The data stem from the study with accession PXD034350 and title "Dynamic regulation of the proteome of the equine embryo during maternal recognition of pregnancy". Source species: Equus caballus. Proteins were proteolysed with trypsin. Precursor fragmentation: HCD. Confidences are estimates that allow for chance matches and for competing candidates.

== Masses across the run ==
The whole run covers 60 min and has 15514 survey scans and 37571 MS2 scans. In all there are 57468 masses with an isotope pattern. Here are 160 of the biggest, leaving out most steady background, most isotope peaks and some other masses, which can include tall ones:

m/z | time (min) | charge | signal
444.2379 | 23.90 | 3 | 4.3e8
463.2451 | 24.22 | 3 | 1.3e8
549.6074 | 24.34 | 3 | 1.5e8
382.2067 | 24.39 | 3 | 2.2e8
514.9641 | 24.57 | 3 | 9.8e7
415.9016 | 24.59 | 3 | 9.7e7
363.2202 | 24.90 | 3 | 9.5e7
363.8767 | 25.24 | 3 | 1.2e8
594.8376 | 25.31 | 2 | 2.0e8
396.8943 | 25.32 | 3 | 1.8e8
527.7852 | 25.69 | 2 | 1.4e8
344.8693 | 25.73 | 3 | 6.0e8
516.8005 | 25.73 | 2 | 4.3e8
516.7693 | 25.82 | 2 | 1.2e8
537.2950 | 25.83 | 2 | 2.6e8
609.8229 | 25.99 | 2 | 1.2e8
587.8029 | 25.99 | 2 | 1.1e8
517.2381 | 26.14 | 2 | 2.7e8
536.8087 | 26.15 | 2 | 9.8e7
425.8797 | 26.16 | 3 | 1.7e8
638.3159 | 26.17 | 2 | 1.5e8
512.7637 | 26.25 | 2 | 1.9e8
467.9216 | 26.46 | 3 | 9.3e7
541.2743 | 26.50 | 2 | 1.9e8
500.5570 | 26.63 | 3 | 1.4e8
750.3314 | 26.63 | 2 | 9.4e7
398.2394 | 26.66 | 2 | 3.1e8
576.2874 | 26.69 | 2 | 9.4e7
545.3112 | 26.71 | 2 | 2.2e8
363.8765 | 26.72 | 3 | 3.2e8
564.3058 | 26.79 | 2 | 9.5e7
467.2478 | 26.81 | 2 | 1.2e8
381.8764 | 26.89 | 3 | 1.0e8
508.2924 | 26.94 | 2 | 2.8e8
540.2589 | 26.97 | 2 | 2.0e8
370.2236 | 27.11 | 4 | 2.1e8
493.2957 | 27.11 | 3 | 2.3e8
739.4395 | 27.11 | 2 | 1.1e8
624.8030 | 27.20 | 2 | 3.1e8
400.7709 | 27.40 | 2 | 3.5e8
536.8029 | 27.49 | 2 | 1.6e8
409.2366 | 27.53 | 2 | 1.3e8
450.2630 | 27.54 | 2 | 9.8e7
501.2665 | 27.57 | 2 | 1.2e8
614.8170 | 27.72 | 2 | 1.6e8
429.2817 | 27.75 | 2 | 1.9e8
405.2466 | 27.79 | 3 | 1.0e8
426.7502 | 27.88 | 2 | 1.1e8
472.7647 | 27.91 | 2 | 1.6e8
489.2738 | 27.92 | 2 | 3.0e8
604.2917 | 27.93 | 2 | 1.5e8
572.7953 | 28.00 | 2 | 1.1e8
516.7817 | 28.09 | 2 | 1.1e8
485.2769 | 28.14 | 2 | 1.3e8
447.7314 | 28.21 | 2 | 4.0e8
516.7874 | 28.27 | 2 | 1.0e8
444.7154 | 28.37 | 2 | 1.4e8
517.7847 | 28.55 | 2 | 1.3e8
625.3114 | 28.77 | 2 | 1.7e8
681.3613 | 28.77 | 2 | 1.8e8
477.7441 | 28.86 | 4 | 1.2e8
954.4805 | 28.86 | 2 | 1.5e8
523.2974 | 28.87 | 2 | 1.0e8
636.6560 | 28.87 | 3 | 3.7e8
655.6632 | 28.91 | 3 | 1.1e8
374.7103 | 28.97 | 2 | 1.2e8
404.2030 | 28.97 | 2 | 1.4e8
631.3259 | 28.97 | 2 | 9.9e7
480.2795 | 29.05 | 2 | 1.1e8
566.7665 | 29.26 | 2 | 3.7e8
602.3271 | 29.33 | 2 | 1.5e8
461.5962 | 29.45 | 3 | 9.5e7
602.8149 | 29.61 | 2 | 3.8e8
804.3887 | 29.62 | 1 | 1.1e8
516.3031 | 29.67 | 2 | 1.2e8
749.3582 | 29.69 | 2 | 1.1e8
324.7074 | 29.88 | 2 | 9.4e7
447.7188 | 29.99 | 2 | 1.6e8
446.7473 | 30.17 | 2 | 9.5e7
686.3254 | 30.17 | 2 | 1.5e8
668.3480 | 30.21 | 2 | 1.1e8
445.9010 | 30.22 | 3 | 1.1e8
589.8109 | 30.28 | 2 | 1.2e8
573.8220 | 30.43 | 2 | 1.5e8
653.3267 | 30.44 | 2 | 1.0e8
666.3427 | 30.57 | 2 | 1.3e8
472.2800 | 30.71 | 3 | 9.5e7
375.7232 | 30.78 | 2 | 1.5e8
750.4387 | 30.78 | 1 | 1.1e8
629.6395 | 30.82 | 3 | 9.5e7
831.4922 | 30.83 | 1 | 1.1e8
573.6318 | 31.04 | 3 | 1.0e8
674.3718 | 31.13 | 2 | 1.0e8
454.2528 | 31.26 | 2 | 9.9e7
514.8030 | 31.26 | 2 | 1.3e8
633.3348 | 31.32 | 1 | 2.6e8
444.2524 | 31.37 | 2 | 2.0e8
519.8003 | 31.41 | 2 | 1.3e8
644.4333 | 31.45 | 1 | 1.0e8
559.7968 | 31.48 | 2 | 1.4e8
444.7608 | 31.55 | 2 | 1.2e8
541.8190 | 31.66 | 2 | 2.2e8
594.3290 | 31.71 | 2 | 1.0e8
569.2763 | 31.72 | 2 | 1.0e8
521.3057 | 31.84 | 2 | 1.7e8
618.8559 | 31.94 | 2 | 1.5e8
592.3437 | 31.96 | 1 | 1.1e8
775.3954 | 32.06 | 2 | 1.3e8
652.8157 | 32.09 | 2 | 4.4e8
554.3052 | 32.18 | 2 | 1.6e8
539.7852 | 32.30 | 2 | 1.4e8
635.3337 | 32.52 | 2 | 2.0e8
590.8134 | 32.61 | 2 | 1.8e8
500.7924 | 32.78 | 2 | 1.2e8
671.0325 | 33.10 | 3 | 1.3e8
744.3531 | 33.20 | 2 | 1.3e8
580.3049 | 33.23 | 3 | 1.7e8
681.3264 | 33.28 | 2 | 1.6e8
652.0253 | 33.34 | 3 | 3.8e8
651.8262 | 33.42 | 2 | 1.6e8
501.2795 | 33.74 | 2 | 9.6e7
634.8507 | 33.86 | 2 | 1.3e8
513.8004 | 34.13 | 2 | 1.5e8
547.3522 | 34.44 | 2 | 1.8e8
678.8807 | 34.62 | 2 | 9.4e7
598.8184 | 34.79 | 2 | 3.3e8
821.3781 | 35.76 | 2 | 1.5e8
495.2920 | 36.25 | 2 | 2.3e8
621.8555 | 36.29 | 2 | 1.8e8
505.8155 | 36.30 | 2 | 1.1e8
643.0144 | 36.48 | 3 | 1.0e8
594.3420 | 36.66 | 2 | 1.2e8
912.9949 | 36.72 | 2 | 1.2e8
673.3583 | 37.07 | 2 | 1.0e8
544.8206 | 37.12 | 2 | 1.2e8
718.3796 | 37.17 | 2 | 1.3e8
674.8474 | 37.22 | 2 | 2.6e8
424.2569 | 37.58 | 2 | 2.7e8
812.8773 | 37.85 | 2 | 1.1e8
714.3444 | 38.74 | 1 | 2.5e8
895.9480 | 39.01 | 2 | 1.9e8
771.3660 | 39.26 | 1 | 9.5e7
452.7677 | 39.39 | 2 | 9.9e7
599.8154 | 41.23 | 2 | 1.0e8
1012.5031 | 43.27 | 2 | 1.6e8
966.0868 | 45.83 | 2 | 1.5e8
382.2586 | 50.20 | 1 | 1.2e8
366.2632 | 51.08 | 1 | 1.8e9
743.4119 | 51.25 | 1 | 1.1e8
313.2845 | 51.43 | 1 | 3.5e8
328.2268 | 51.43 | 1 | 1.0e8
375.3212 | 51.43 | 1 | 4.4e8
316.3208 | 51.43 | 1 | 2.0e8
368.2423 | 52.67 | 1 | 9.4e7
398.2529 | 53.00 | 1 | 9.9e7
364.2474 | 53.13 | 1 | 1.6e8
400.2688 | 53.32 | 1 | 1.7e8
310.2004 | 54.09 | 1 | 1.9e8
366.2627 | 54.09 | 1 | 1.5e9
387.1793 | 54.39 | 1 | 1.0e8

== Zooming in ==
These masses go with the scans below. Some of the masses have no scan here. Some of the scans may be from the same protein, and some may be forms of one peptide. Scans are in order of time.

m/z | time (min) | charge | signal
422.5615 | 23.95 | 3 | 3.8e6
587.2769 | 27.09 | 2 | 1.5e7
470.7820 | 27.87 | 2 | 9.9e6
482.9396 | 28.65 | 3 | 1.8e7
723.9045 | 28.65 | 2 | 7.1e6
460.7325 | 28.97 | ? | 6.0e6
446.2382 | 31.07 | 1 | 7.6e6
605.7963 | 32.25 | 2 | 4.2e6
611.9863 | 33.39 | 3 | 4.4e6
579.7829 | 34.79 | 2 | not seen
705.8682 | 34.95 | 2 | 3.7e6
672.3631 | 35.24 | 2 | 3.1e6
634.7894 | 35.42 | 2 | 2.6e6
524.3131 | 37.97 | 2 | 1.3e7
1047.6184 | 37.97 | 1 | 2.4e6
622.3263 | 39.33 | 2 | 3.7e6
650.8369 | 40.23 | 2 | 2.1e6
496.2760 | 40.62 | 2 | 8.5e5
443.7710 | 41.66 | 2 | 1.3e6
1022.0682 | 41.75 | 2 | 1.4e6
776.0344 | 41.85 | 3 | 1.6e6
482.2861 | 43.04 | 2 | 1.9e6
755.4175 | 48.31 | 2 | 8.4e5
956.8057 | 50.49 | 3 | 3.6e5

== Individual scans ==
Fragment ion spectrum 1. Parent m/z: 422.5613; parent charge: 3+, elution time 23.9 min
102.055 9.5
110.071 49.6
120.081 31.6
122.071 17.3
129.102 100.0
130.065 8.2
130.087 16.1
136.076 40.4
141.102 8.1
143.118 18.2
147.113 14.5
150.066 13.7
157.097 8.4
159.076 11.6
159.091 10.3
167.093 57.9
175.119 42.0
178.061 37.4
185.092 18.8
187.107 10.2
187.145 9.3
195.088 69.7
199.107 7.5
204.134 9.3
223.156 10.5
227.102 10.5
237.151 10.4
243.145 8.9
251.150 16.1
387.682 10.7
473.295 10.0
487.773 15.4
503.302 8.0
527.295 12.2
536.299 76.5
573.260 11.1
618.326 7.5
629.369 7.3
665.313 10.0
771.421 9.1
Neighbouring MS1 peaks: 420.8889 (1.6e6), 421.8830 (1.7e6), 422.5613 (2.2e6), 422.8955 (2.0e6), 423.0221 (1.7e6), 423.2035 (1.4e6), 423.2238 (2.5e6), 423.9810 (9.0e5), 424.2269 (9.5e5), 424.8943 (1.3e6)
Match: GHPSVSLDAARR [0.90]
From: Tripartite motif containing 16 (TRIM16, A0A3Q2H6T2)
Fragment assignments: imm H 110.071, int. PS-CO 157.097, a2 167.093, y1 175.119, int. PS 185.092, int. SV 187.107, b2 195.088, y4^2 237.151, y4 473.295, y9^2 487.773, y10-H2O^2 527.295, y10^2 536.299

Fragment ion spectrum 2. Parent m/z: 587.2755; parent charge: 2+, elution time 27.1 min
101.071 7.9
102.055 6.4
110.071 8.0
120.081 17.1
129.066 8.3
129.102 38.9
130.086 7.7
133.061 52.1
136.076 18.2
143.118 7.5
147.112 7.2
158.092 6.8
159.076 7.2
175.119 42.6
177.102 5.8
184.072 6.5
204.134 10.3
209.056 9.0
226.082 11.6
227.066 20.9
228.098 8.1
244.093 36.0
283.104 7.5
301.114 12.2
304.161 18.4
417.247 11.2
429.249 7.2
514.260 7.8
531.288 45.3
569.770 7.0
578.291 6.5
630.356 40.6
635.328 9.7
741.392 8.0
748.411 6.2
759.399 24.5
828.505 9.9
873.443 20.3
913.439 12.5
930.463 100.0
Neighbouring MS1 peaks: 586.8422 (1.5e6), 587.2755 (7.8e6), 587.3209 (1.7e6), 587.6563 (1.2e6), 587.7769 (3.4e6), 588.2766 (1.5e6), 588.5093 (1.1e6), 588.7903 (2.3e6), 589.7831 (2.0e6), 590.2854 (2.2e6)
Match: DQGNEVNIER [0.99]
From: Beta-1,4-galactosyltransferase (B4GALT4, A0A3Q2H9P1)
Fragment assignments: imm Q 101.071, imm E 102.055, y1-NH3 158.092, y1 175.119, b2-H2O 226.082, b2-NH3 227.066, b2 244.093, b3-H2O 283.104, b3 301.114, y2 304.161, y3 417.247, y4-NH3 514.260, y4 531.288, y5 630.356, y6-H2O 741.392, y6 759.399, y7 873.443, y8-NH3 913.439, y8 930.463

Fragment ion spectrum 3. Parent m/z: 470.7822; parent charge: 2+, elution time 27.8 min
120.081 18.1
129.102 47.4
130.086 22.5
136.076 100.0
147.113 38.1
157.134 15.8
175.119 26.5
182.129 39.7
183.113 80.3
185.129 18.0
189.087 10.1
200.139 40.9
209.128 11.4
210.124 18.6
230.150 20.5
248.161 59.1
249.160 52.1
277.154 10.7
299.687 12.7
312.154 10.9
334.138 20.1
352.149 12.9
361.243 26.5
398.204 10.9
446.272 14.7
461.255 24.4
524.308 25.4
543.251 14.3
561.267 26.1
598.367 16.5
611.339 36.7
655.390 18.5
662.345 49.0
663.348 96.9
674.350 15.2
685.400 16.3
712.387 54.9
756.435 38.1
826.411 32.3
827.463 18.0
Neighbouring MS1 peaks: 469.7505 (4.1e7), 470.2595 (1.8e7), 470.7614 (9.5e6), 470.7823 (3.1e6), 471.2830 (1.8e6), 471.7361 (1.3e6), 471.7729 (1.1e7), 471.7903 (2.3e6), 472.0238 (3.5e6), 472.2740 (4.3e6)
Match: IATGPNIVR [0.90]
From: Synaptophysin like 1 (SYPL1, A0A3Q2HJM2)
Fragment assignments: a2 157.134, y1 175.119, b2 185.129, y5^2 299.687, y5 598.367, y6 655.390, y7 756.435

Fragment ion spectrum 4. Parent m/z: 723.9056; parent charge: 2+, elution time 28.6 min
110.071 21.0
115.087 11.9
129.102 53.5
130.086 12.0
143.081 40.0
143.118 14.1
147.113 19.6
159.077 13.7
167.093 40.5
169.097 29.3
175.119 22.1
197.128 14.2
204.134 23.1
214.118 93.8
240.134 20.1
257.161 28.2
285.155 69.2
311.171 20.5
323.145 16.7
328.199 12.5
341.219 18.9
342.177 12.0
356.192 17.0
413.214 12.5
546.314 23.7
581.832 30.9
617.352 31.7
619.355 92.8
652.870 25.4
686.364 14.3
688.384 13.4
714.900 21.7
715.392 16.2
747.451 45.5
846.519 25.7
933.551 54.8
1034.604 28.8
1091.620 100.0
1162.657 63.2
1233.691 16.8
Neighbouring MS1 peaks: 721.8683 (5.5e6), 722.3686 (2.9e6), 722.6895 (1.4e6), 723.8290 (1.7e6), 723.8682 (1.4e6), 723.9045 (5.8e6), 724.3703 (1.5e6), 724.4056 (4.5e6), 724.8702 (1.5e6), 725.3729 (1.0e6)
Match: AAAAAGTSVKPIFSR [0.99]
From: NADH dehydrogenase [ubiquinone] 1 alpha subcomplex subunit 6 (NDUFA6, A0A9L0T724)
Fragment assignments: a2 115.087, b2 143.081, int. GT 159.077, y1 175.119, b3 214.118, a4 257.161, b4 285.155, a5 328.199, b5 356.192, b6 413.214, y10^2 546.314, y11^2 581.832, y12^2 617.352, y5 619.355, y13^2 652.870, y14^2 688.384, p-H2O^2 714.900, p-NH3^2 715.392, y6 747.451, y7 846.519, y8 933.551, y9 1034.604, y10 1091.620, y11 1162.657, y12 1233.691

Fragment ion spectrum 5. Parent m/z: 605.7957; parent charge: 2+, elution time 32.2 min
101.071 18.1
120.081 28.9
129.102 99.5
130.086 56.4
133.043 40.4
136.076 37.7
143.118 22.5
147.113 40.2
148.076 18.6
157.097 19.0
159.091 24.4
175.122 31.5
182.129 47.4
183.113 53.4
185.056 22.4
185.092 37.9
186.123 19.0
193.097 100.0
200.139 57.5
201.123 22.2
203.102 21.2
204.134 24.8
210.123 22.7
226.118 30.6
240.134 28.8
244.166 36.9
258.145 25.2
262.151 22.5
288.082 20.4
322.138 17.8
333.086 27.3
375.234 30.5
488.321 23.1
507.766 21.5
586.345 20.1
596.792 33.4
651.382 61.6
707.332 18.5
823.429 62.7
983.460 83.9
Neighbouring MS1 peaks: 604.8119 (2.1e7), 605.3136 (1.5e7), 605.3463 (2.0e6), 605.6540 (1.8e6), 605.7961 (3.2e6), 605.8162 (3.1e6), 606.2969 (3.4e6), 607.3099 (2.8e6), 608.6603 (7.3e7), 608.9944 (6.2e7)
Match: QVC[Carbamidomethyl]GDYLLSR [0.99]
From: Influenza virus NS1A binding protein (IVNS1ABP, A0A3Q2HBF2)
Fragment assignments: a1 101.071, imm C(cam) 133.043, imm Y 136.076, y1 175.122, a2 200.139, b2-H2O 210.123, y2 262.151, int. C[Carbamidomethyl]GD 333.086, y3 375.234, y4 488.321, p-H2O^2 596.792, y5 651.382, y7 823.429, y8 983.460

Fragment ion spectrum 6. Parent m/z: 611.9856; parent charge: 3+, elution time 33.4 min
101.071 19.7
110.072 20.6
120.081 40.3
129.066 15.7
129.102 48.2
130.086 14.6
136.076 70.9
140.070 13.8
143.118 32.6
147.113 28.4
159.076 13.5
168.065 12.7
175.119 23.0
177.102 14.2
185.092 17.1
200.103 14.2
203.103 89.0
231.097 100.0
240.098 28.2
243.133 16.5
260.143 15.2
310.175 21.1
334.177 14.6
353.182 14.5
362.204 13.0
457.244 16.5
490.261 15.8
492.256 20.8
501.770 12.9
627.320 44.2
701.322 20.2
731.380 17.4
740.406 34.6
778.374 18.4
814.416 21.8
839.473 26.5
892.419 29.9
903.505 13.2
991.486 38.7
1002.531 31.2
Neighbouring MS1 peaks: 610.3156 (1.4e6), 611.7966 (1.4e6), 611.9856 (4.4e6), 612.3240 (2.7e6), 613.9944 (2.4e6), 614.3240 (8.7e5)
Match: QQLEYGIYVIHQAGSK [0.90]
From: Beta-1,4-galactosyltransferase (B4GALT4, A0A3Q2H9P1)
Fragment assignments: a1 101.071, imm H 110.072, y1-H2O 129.102, y1-NH3 130.086, imm Y 136.076, y1 147.113, b2-NH3 240.098, int. YGI 334.177, b3-NH3 353.182, y4 362.204, y5 490.261, y9^2 501.770, y6 627.320, b6-H2O 701.322, y7 740.406, b7-H2O 814.416, y8 839.473, y9 1002.531
Probably mixed in: TEVNSSFFYK [z=2] - b2 231.097, y2 310.175, y3 457.244, y6 778.374, y7 892.419, y8 991.486

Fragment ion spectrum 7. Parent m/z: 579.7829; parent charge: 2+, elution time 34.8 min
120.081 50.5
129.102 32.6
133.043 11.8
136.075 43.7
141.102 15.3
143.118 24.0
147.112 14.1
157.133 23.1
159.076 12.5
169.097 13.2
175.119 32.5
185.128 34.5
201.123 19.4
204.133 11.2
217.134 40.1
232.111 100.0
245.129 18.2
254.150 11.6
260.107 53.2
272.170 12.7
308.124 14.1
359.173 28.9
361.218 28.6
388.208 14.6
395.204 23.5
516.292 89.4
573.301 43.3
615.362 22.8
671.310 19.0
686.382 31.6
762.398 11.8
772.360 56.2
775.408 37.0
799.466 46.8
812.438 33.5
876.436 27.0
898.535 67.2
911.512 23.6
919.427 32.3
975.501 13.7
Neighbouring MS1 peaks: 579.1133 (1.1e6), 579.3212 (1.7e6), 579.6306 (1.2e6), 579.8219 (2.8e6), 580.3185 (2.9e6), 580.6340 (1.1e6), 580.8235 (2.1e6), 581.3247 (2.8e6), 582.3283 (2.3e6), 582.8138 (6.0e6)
Match: AAPFTFE[Carbamidomethyl]YR [0.45]; or something else [0.55]
From: inorganic diphosphatase (PPA1, L7MRR5), if the peptide is right
Fragment assignments: imm F 120.081, imm Y 136.075, y1 175.119, y4 671.310, y5 772.360, y6 919.427

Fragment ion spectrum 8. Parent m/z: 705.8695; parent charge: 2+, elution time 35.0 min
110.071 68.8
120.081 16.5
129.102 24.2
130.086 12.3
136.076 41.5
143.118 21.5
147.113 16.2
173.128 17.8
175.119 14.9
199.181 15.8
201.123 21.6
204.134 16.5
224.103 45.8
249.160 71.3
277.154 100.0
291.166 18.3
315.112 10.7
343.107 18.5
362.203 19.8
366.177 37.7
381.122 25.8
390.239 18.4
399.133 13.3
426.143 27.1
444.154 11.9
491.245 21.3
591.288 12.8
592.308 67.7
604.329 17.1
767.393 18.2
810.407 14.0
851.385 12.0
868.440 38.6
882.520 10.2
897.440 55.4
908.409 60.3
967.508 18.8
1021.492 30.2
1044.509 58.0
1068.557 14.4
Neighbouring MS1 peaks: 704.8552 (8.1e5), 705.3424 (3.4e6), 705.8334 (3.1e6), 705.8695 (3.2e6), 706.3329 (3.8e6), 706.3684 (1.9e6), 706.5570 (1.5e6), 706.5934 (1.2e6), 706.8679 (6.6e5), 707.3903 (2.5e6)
Match: LYIIGGSDPYGQK [0.95]
From: Influenza virus NS1A binding protein (IVNS1ABP, A0A3Q2HBF2)
Fragment assignments: y1-H2O 129.102, y1-NH3 130.086, imm Y 136.076, y1 147.113, a2 249.160, b2 277.154, b3 390.239, y5 592.308, y8 851.385, y9 908.409, y10 1021.492

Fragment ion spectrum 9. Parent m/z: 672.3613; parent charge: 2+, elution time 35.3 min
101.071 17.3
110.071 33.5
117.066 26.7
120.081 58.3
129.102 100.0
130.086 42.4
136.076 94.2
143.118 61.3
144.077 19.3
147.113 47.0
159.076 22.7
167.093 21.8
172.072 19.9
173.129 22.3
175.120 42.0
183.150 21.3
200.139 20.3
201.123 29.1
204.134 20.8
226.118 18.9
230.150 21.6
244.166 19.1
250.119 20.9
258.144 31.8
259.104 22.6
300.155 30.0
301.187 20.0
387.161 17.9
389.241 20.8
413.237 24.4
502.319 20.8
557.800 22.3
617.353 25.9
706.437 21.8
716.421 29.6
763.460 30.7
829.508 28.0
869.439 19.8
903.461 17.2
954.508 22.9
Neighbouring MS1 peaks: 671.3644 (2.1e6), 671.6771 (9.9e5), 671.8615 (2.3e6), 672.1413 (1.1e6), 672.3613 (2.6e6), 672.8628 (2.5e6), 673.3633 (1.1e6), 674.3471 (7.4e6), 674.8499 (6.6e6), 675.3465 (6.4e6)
Match: [Carbamidomethyl]-SNQQLVDIIEK [0.75]; or something else [0.25]
From: Proteasome activator complex subunit 1 (PSME3, A0A3Q2GUF9), if the peptide is right
Fragment assignments: imm Q 101.071, a1 117.066, y1-H2O 129.102, y1-NH3 130.086, y1 147.113, y2-H2O 258.144, b2 259.104, b3 387.161, y3 389.241, y4 502.319, y5 617.353, y6 716.421, y7 829.508

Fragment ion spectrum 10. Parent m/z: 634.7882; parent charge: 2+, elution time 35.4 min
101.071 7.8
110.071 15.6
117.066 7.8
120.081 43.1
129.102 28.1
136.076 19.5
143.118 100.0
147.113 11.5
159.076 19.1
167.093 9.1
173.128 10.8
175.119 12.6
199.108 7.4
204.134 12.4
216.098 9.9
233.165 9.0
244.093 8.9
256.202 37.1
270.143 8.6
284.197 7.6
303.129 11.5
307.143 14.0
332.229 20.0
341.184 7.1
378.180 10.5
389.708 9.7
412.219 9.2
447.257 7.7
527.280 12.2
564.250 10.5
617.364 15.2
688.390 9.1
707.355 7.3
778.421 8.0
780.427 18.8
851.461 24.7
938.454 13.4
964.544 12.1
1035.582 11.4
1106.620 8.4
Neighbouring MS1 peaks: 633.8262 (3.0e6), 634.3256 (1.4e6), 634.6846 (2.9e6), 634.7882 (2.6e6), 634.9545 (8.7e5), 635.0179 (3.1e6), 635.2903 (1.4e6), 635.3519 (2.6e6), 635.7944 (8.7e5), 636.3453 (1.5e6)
Match: unknown

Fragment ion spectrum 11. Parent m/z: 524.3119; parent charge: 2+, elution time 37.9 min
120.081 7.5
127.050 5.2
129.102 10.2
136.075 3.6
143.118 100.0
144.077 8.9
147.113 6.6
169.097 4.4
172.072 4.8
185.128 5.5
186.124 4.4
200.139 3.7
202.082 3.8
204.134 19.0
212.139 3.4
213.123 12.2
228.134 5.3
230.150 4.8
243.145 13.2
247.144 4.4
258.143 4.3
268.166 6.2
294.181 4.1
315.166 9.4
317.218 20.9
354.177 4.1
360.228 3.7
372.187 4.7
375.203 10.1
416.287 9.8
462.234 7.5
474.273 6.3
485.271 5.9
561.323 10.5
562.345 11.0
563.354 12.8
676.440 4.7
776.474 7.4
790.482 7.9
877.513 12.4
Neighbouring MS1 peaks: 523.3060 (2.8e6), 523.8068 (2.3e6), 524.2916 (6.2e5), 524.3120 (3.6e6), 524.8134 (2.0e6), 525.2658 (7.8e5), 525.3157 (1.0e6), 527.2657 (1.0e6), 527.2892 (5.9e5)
Match: AKGDFIVLGK [0.95]; or AKGDIFVLGK [0.05]
The order of two neighbouring residues is in doubt.
From: Polypeptide N-acetylgalactosaminyltransferase 11 (GALNT11, A0A9L0QZI9)
Fragment assignments, assuming the first: imm F 120.081, y1-H2O 129.102, y1 147.113, y2-H2O 186.124, b2 200.139, y2 204.134, y3 317.218, b4-H2O 354.177, int. FIV 360.228, b4 372.187, y4 416.287, y6 676.440

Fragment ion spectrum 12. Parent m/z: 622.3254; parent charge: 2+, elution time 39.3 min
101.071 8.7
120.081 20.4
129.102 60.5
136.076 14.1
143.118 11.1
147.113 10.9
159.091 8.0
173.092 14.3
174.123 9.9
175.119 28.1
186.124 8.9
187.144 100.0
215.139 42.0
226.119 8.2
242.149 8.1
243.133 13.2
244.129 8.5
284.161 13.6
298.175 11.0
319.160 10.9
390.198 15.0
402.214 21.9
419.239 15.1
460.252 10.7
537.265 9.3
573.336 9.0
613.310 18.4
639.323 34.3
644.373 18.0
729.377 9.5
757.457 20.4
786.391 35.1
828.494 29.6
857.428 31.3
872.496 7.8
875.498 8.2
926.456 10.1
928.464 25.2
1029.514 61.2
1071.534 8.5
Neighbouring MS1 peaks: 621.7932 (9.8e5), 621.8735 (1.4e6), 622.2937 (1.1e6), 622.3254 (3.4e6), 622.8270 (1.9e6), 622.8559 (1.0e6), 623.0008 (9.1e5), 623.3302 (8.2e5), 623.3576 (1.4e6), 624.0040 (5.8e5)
Match: TITAAFGYPFR [0.99]
From: Synaptophysin like 1 (SYPL1, A0A3Q2HJM2)
Fragment assignments: imm F 120.081, imm Y 136.076, int. TA 173.092, y1 175.119, a2 187.144, b2 215.139, int. TAA-H2O 226.119, int. TAA 244.129, b3-H2O 298.175, y3-NH3 402.214, y3 419.239, y5 639.323, y6 786.391, y7 857.428, y8 928.464, y9 1029.514
Probably mixed in: LSTIALALGVER [z=2] - y4 460.252, y5 573.336, y6 644.373, y7 757.457, y8 828.494

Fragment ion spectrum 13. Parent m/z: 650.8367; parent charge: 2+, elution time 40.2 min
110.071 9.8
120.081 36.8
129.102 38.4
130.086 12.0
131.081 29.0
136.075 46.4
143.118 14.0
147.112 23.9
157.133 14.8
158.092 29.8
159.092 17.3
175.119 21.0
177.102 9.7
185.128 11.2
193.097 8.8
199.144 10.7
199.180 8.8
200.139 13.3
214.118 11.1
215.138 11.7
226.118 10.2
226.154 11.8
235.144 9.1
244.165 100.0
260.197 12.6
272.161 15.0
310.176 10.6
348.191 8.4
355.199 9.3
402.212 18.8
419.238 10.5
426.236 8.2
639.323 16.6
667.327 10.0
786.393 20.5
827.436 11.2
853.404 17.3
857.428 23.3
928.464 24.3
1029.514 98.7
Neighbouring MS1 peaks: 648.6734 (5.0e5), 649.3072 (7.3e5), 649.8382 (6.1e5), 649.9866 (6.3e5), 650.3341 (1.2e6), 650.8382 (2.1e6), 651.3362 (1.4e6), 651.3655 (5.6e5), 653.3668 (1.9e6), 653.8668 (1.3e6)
Compared with scan 12, the neutral mass is about 57.02 Da heavier. The peaks in common include scan 12's y1, y3, y5, y6, y7, y8 and y9. Shifted by that mass: scan 12's b2 to 272.161.
Match: [Carbamidomethyl]-TITAAFGYPFR [0.50]; or something else [0.50]
From: Synaptophysin like 1 (SYPL1, A0A3Q2HJM2), if the peptide is right
Fragment assignments: imm F 120.081, a1 131.081, imm Y 136.075, y1-NH3 158.092, y1 175.119, int. IT 215.138, a2 244.165, b2 272.161, b3-H2O 355.199, y3-NH3 402.212, y3 419.238, b4-H2O 426.236, y5 639.323, y6 786.393, y7 857.428, y8 928.464, y9 1029.514

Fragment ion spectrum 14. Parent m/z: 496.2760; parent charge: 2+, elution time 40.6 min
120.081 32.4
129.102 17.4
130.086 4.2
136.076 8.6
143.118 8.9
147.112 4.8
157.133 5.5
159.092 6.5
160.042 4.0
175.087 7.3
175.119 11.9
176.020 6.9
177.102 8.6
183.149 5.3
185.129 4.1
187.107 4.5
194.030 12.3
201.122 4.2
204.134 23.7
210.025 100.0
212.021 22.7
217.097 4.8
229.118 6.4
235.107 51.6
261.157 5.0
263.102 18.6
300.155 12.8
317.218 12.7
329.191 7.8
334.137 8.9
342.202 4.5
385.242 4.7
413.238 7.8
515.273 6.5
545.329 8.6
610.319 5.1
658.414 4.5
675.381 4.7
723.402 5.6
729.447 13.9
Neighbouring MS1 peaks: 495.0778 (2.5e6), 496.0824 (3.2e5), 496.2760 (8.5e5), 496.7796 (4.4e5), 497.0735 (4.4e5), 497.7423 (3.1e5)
Match: DFAID[Carbamidomethyl]IIK [0.25]; or DFAIDIIK[Carbamidomethyl] [0.20]; or something else [0.55]
Too few site-determining ions to place the modification firmly.
From: inorganic diphosphatase (PPA1, L7MRR5), if the peptide is right
Fragment assignments, assuming the first: imm F 120.081, y1-H2O 129.102, y1-NH3 130.086, y1 147.112, a2 235.107, b2 263.102, b3 334.137, y4 545.329, y5 658.414, y6 729.447

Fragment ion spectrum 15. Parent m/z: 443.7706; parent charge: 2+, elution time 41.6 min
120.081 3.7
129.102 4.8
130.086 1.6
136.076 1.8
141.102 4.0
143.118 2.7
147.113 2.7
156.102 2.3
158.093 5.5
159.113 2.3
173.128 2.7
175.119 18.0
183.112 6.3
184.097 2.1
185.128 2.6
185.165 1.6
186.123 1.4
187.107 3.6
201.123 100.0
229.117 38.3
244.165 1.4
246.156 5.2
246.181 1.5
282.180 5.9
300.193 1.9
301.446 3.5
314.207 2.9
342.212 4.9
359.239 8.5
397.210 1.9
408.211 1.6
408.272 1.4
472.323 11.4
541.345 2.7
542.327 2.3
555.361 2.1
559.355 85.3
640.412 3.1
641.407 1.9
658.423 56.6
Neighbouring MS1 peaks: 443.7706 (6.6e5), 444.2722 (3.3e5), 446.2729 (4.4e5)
Match: DLVSLLAR [0.99]
From: Alpha-L-iduronidase (IDUA, F7E202)
Fragment assignments: y1-NH3 158.093, int. VS-CO 159.113, y1 175.119, int. LA 185.128, int. VS 187.107, a2 201.123, b2 229.117, y2 246.156, a3 300.193, int. SLL 314.207, y3-NH3 342.212, y3 359.239, b4-H2O 397.210, y4 472.323, y5-H2O 541.345, y5-NH3 542.327, y5 559.355, y6-H2O 640.412, y6 658.423

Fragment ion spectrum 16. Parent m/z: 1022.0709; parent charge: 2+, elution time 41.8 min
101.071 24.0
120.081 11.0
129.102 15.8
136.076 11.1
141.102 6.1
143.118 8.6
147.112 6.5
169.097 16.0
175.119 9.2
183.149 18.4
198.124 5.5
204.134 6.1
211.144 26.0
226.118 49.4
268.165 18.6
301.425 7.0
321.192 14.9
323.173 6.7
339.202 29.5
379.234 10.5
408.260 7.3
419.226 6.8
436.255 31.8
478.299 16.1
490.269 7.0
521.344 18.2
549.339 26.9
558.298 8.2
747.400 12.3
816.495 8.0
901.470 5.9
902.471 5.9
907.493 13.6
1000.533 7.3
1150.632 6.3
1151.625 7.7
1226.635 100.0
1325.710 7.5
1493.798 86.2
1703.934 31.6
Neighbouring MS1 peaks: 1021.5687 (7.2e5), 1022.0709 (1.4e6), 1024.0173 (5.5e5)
Match: LPQPLPAVPEVLTEATPNR via the M+1 peak [0.99]
From: Alpha-N-acetylglucosaminidase (NAGLU, F6V812)
Fragment assignments: imm Q 101.071, int. PA-CO 141.102, int. PA 169.097, y1 175.119, a2 183.149, int. PQ-CO 198.124, b2 211.144, int. PQ 226.118, int. PAV 268.165, b3-H2O 321.192, int. PQP 323.173, b3 339.202, int. PLPA 379.234, a4 408.260, b4-NH3 419.226, b4 436.255, int. PLPAV 478.299, a5 521.344, b5 549.339, y5 558.298, y14^2 747.400, b8 816.495, y8 901.470, y8 13C 902.471, y17-H2O^2 907.493, y9 1000.533, y11 1226.635, y12 1325.710, y14 1493.798, y16 1703.934

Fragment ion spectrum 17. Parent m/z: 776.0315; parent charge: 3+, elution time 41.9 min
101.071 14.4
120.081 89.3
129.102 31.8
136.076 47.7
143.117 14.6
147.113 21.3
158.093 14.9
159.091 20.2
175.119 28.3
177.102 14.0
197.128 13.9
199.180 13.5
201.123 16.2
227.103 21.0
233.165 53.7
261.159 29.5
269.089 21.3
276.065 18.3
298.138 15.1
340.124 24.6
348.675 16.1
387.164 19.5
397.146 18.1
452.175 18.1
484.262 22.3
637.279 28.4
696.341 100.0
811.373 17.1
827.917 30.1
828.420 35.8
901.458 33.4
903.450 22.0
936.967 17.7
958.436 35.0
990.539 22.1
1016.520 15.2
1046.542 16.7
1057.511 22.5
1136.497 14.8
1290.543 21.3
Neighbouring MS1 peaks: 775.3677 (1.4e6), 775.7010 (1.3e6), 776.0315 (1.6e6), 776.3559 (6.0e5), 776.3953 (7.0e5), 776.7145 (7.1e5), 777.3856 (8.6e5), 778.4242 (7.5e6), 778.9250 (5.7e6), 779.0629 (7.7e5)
Match: QQFLQYAC[Carbamidomethyl]DIVFDPDTAHR via the M+2 peak [0.90]
From: Tripartite motif containing 16 (TRIM16, A0A3Q2H6T2)
Fragment assignments: a1 101.071, imm F 120.081, imm Y 136.076, y1-NH3 158.093, y1 175.119, int. FL-CO 233.165, int. FL 261.159, int. C[Carbamidomethyl]D 276.065, y6^2 348.675, b3-NH3 387.164, y4 484.262, y6 696.341, y7 811.373, y8 958.436, y9 1057.511

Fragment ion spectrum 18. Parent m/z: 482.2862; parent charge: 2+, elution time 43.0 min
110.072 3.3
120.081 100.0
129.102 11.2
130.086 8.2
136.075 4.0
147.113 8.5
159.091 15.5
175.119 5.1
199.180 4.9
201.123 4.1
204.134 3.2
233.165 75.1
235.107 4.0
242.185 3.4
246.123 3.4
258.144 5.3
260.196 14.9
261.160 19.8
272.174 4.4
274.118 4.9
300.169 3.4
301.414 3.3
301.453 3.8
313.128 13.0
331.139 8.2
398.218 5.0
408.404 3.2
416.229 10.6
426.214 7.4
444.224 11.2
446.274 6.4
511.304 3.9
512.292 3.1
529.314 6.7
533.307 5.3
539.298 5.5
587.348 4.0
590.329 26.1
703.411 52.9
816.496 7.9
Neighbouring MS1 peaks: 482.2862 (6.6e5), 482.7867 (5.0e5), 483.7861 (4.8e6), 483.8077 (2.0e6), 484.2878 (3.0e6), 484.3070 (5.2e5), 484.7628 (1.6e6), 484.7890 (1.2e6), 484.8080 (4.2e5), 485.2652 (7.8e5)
Match: FLLGSWLK [0.99]
From: Alpha-N-acetylglucosaminidase (NAGLU, F6V812)
Fragment assignments: imm F 120.081, y1-H2O 129.102, y1-NH3 130.086, y1 147.113, imm W 159.091, a2 233.165, y2-H2O 242.185, int. SW-CO 246.123, int. LGS 258.144, y2 260.196, b2 261.160, int. WL-CO 272.174, int. SW 274.118, int. WL 300.169, int. GSW-H2O 313.128, int. GSW 331.139, int. LGSW 444.224, y3 446.274, y4 533.307, y5 590.329, y6 703.411, y7 816.496

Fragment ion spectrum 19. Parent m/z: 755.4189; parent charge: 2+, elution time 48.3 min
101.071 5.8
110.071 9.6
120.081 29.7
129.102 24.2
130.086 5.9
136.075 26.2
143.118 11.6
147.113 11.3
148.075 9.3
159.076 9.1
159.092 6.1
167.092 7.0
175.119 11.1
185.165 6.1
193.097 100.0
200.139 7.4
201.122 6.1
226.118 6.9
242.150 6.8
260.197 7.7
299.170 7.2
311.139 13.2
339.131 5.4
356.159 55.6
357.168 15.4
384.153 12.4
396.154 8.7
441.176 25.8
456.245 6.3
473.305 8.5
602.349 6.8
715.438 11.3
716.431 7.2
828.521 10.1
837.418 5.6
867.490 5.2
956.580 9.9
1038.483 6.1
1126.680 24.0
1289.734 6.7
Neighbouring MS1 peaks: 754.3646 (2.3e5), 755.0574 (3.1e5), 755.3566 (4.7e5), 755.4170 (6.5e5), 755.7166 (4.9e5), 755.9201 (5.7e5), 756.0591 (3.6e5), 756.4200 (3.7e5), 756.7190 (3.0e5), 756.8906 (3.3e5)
Match: [Carbamidomethyl]-YYGLQILENVIK [0.85]; or something else [0.15]
From: Exportin-1 (XPO1, A0A3Q2IHI6)
Fragment assignments: imm Q 101.071, y1-H2O 129.102, y1-NH3 130.086, imm Y 136.075, y1 147.113, a1 193.097, int. LQ 242.150, y2 260.197, int. GLQ 299.170, a2 356.159, b2 384.153, b3 441.176, int. LENV 456.245, y4 473.305, y5 602.349, y6 715.438, y7 828.521, y8 956.580, y10 1126.680, y11 1289.734

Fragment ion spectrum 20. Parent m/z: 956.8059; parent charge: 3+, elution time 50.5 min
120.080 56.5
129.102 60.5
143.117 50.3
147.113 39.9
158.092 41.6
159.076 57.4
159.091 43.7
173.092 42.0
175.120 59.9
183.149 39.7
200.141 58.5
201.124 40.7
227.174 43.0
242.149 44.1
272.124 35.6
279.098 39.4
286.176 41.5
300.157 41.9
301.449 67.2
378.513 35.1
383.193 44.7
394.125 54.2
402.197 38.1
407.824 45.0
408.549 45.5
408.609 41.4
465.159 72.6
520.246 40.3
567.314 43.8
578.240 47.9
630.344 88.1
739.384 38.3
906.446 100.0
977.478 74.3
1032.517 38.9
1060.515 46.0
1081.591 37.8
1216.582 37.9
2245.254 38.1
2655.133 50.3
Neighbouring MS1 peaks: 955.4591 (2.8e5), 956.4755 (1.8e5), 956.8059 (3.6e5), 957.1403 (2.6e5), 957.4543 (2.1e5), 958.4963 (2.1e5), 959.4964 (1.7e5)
Match: unassigned

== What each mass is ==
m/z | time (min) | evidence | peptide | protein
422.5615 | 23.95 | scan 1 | GHPSVSLDAARR | TRIM16
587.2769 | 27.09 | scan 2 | DQGNEVNIER | B4GALT4
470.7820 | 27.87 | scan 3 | IATGPNIVR | SYPL1
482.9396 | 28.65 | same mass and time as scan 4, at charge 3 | AAAAAGTSVKPIFSR | NDUFA6
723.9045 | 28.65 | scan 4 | AAAAAGTSVKPIFSR | NDUFA6
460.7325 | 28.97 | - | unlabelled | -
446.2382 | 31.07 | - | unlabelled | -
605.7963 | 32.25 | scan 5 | QVC[Carbamidomethyl]GDYLLSR | IVNS1ABP
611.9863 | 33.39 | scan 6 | QQLEYGIYVIHQAGSK | B4GALT4
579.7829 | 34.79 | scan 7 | AAPFTFE[Carbamidomethyl]YR (only a guess) | PPA1, if the peptide is right
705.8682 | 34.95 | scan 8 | LYIIGGSDPYGQK | IVNS1ABP
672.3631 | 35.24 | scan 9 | [Carbamidomethyl]-SNQQLVDIIEK (uncertain) | PSME3, if the peptide is right
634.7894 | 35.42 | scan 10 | unlabelled | -
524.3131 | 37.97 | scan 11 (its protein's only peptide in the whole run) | AKGDFIVLGK | GALNT11 (rests on one peptide)
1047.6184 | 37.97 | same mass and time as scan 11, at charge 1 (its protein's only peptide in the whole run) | AKGDFIVLGK | GALNT11 (rests on one peptide)
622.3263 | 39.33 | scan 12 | TITAAFGYPFR | SYPL1
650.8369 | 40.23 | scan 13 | [Carbamidomethyl]-TITAAFGYPFR (uncertain) | SYPL1, if the peptide is right
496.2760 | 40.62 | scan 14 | DFAID[Carbamidomethyl]IIK (only a guess) | PPA1, if the peptide is right
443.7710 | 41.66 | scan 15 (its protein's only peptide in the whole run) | DLVSLLAR | IDUA (rests on one peptide)
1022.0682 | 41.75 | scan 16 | LPQPLPAVPEVLTEATPNR via the M+1 peak | NAGLU
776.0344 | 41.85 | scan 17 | QQFLQYAC[Carbamidomethyl]DIVFDPDTAHR via the M+2 peak | TRIM16
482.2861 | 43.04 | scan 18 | FLLGSWLK | NAGLU
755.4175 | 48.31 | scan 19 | [Carbamidomethyl]-YYGLQILENVIK | XPO1
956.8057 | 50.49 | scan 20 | unlabelled | -

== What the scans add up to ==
- Scans 1 and 17: 2 peptides of Tripartite motif containing 16 (TRIM16, A0A3Q2H6T2). These scans cover residues 132-143 and 339-357 of its 537 residues.
- Scans 2 and 6: 2 peptides of Beta-1,4-galactosyltransferase (B4GALT4, A0A3Q2H9P1). These scans cover residues 151-166 and 292-301 of its 363 residues.
- Scans 3 and 12: 2 peptides of Synaptophysin like 1 (SYPL1, A0A3Q2HJM2). These scans cover residues 289-299 and 396-404 of its 474 residues. Scan 13 may belong here too.
- Scans 5 and 8: 2 peptides of Influenza virus NS1A binding protein (IVNS1ABP, A0A3Q2HBF2). These scans cover residues 119-128 and 464-476 of its 641 residues.
- Scans 16 and 18: 2 peptides of Alpha-N-acetylglucosaminidase (NAGLU, F6V812). These scans cover residues 111-129 and 617-624 of its 751 residues.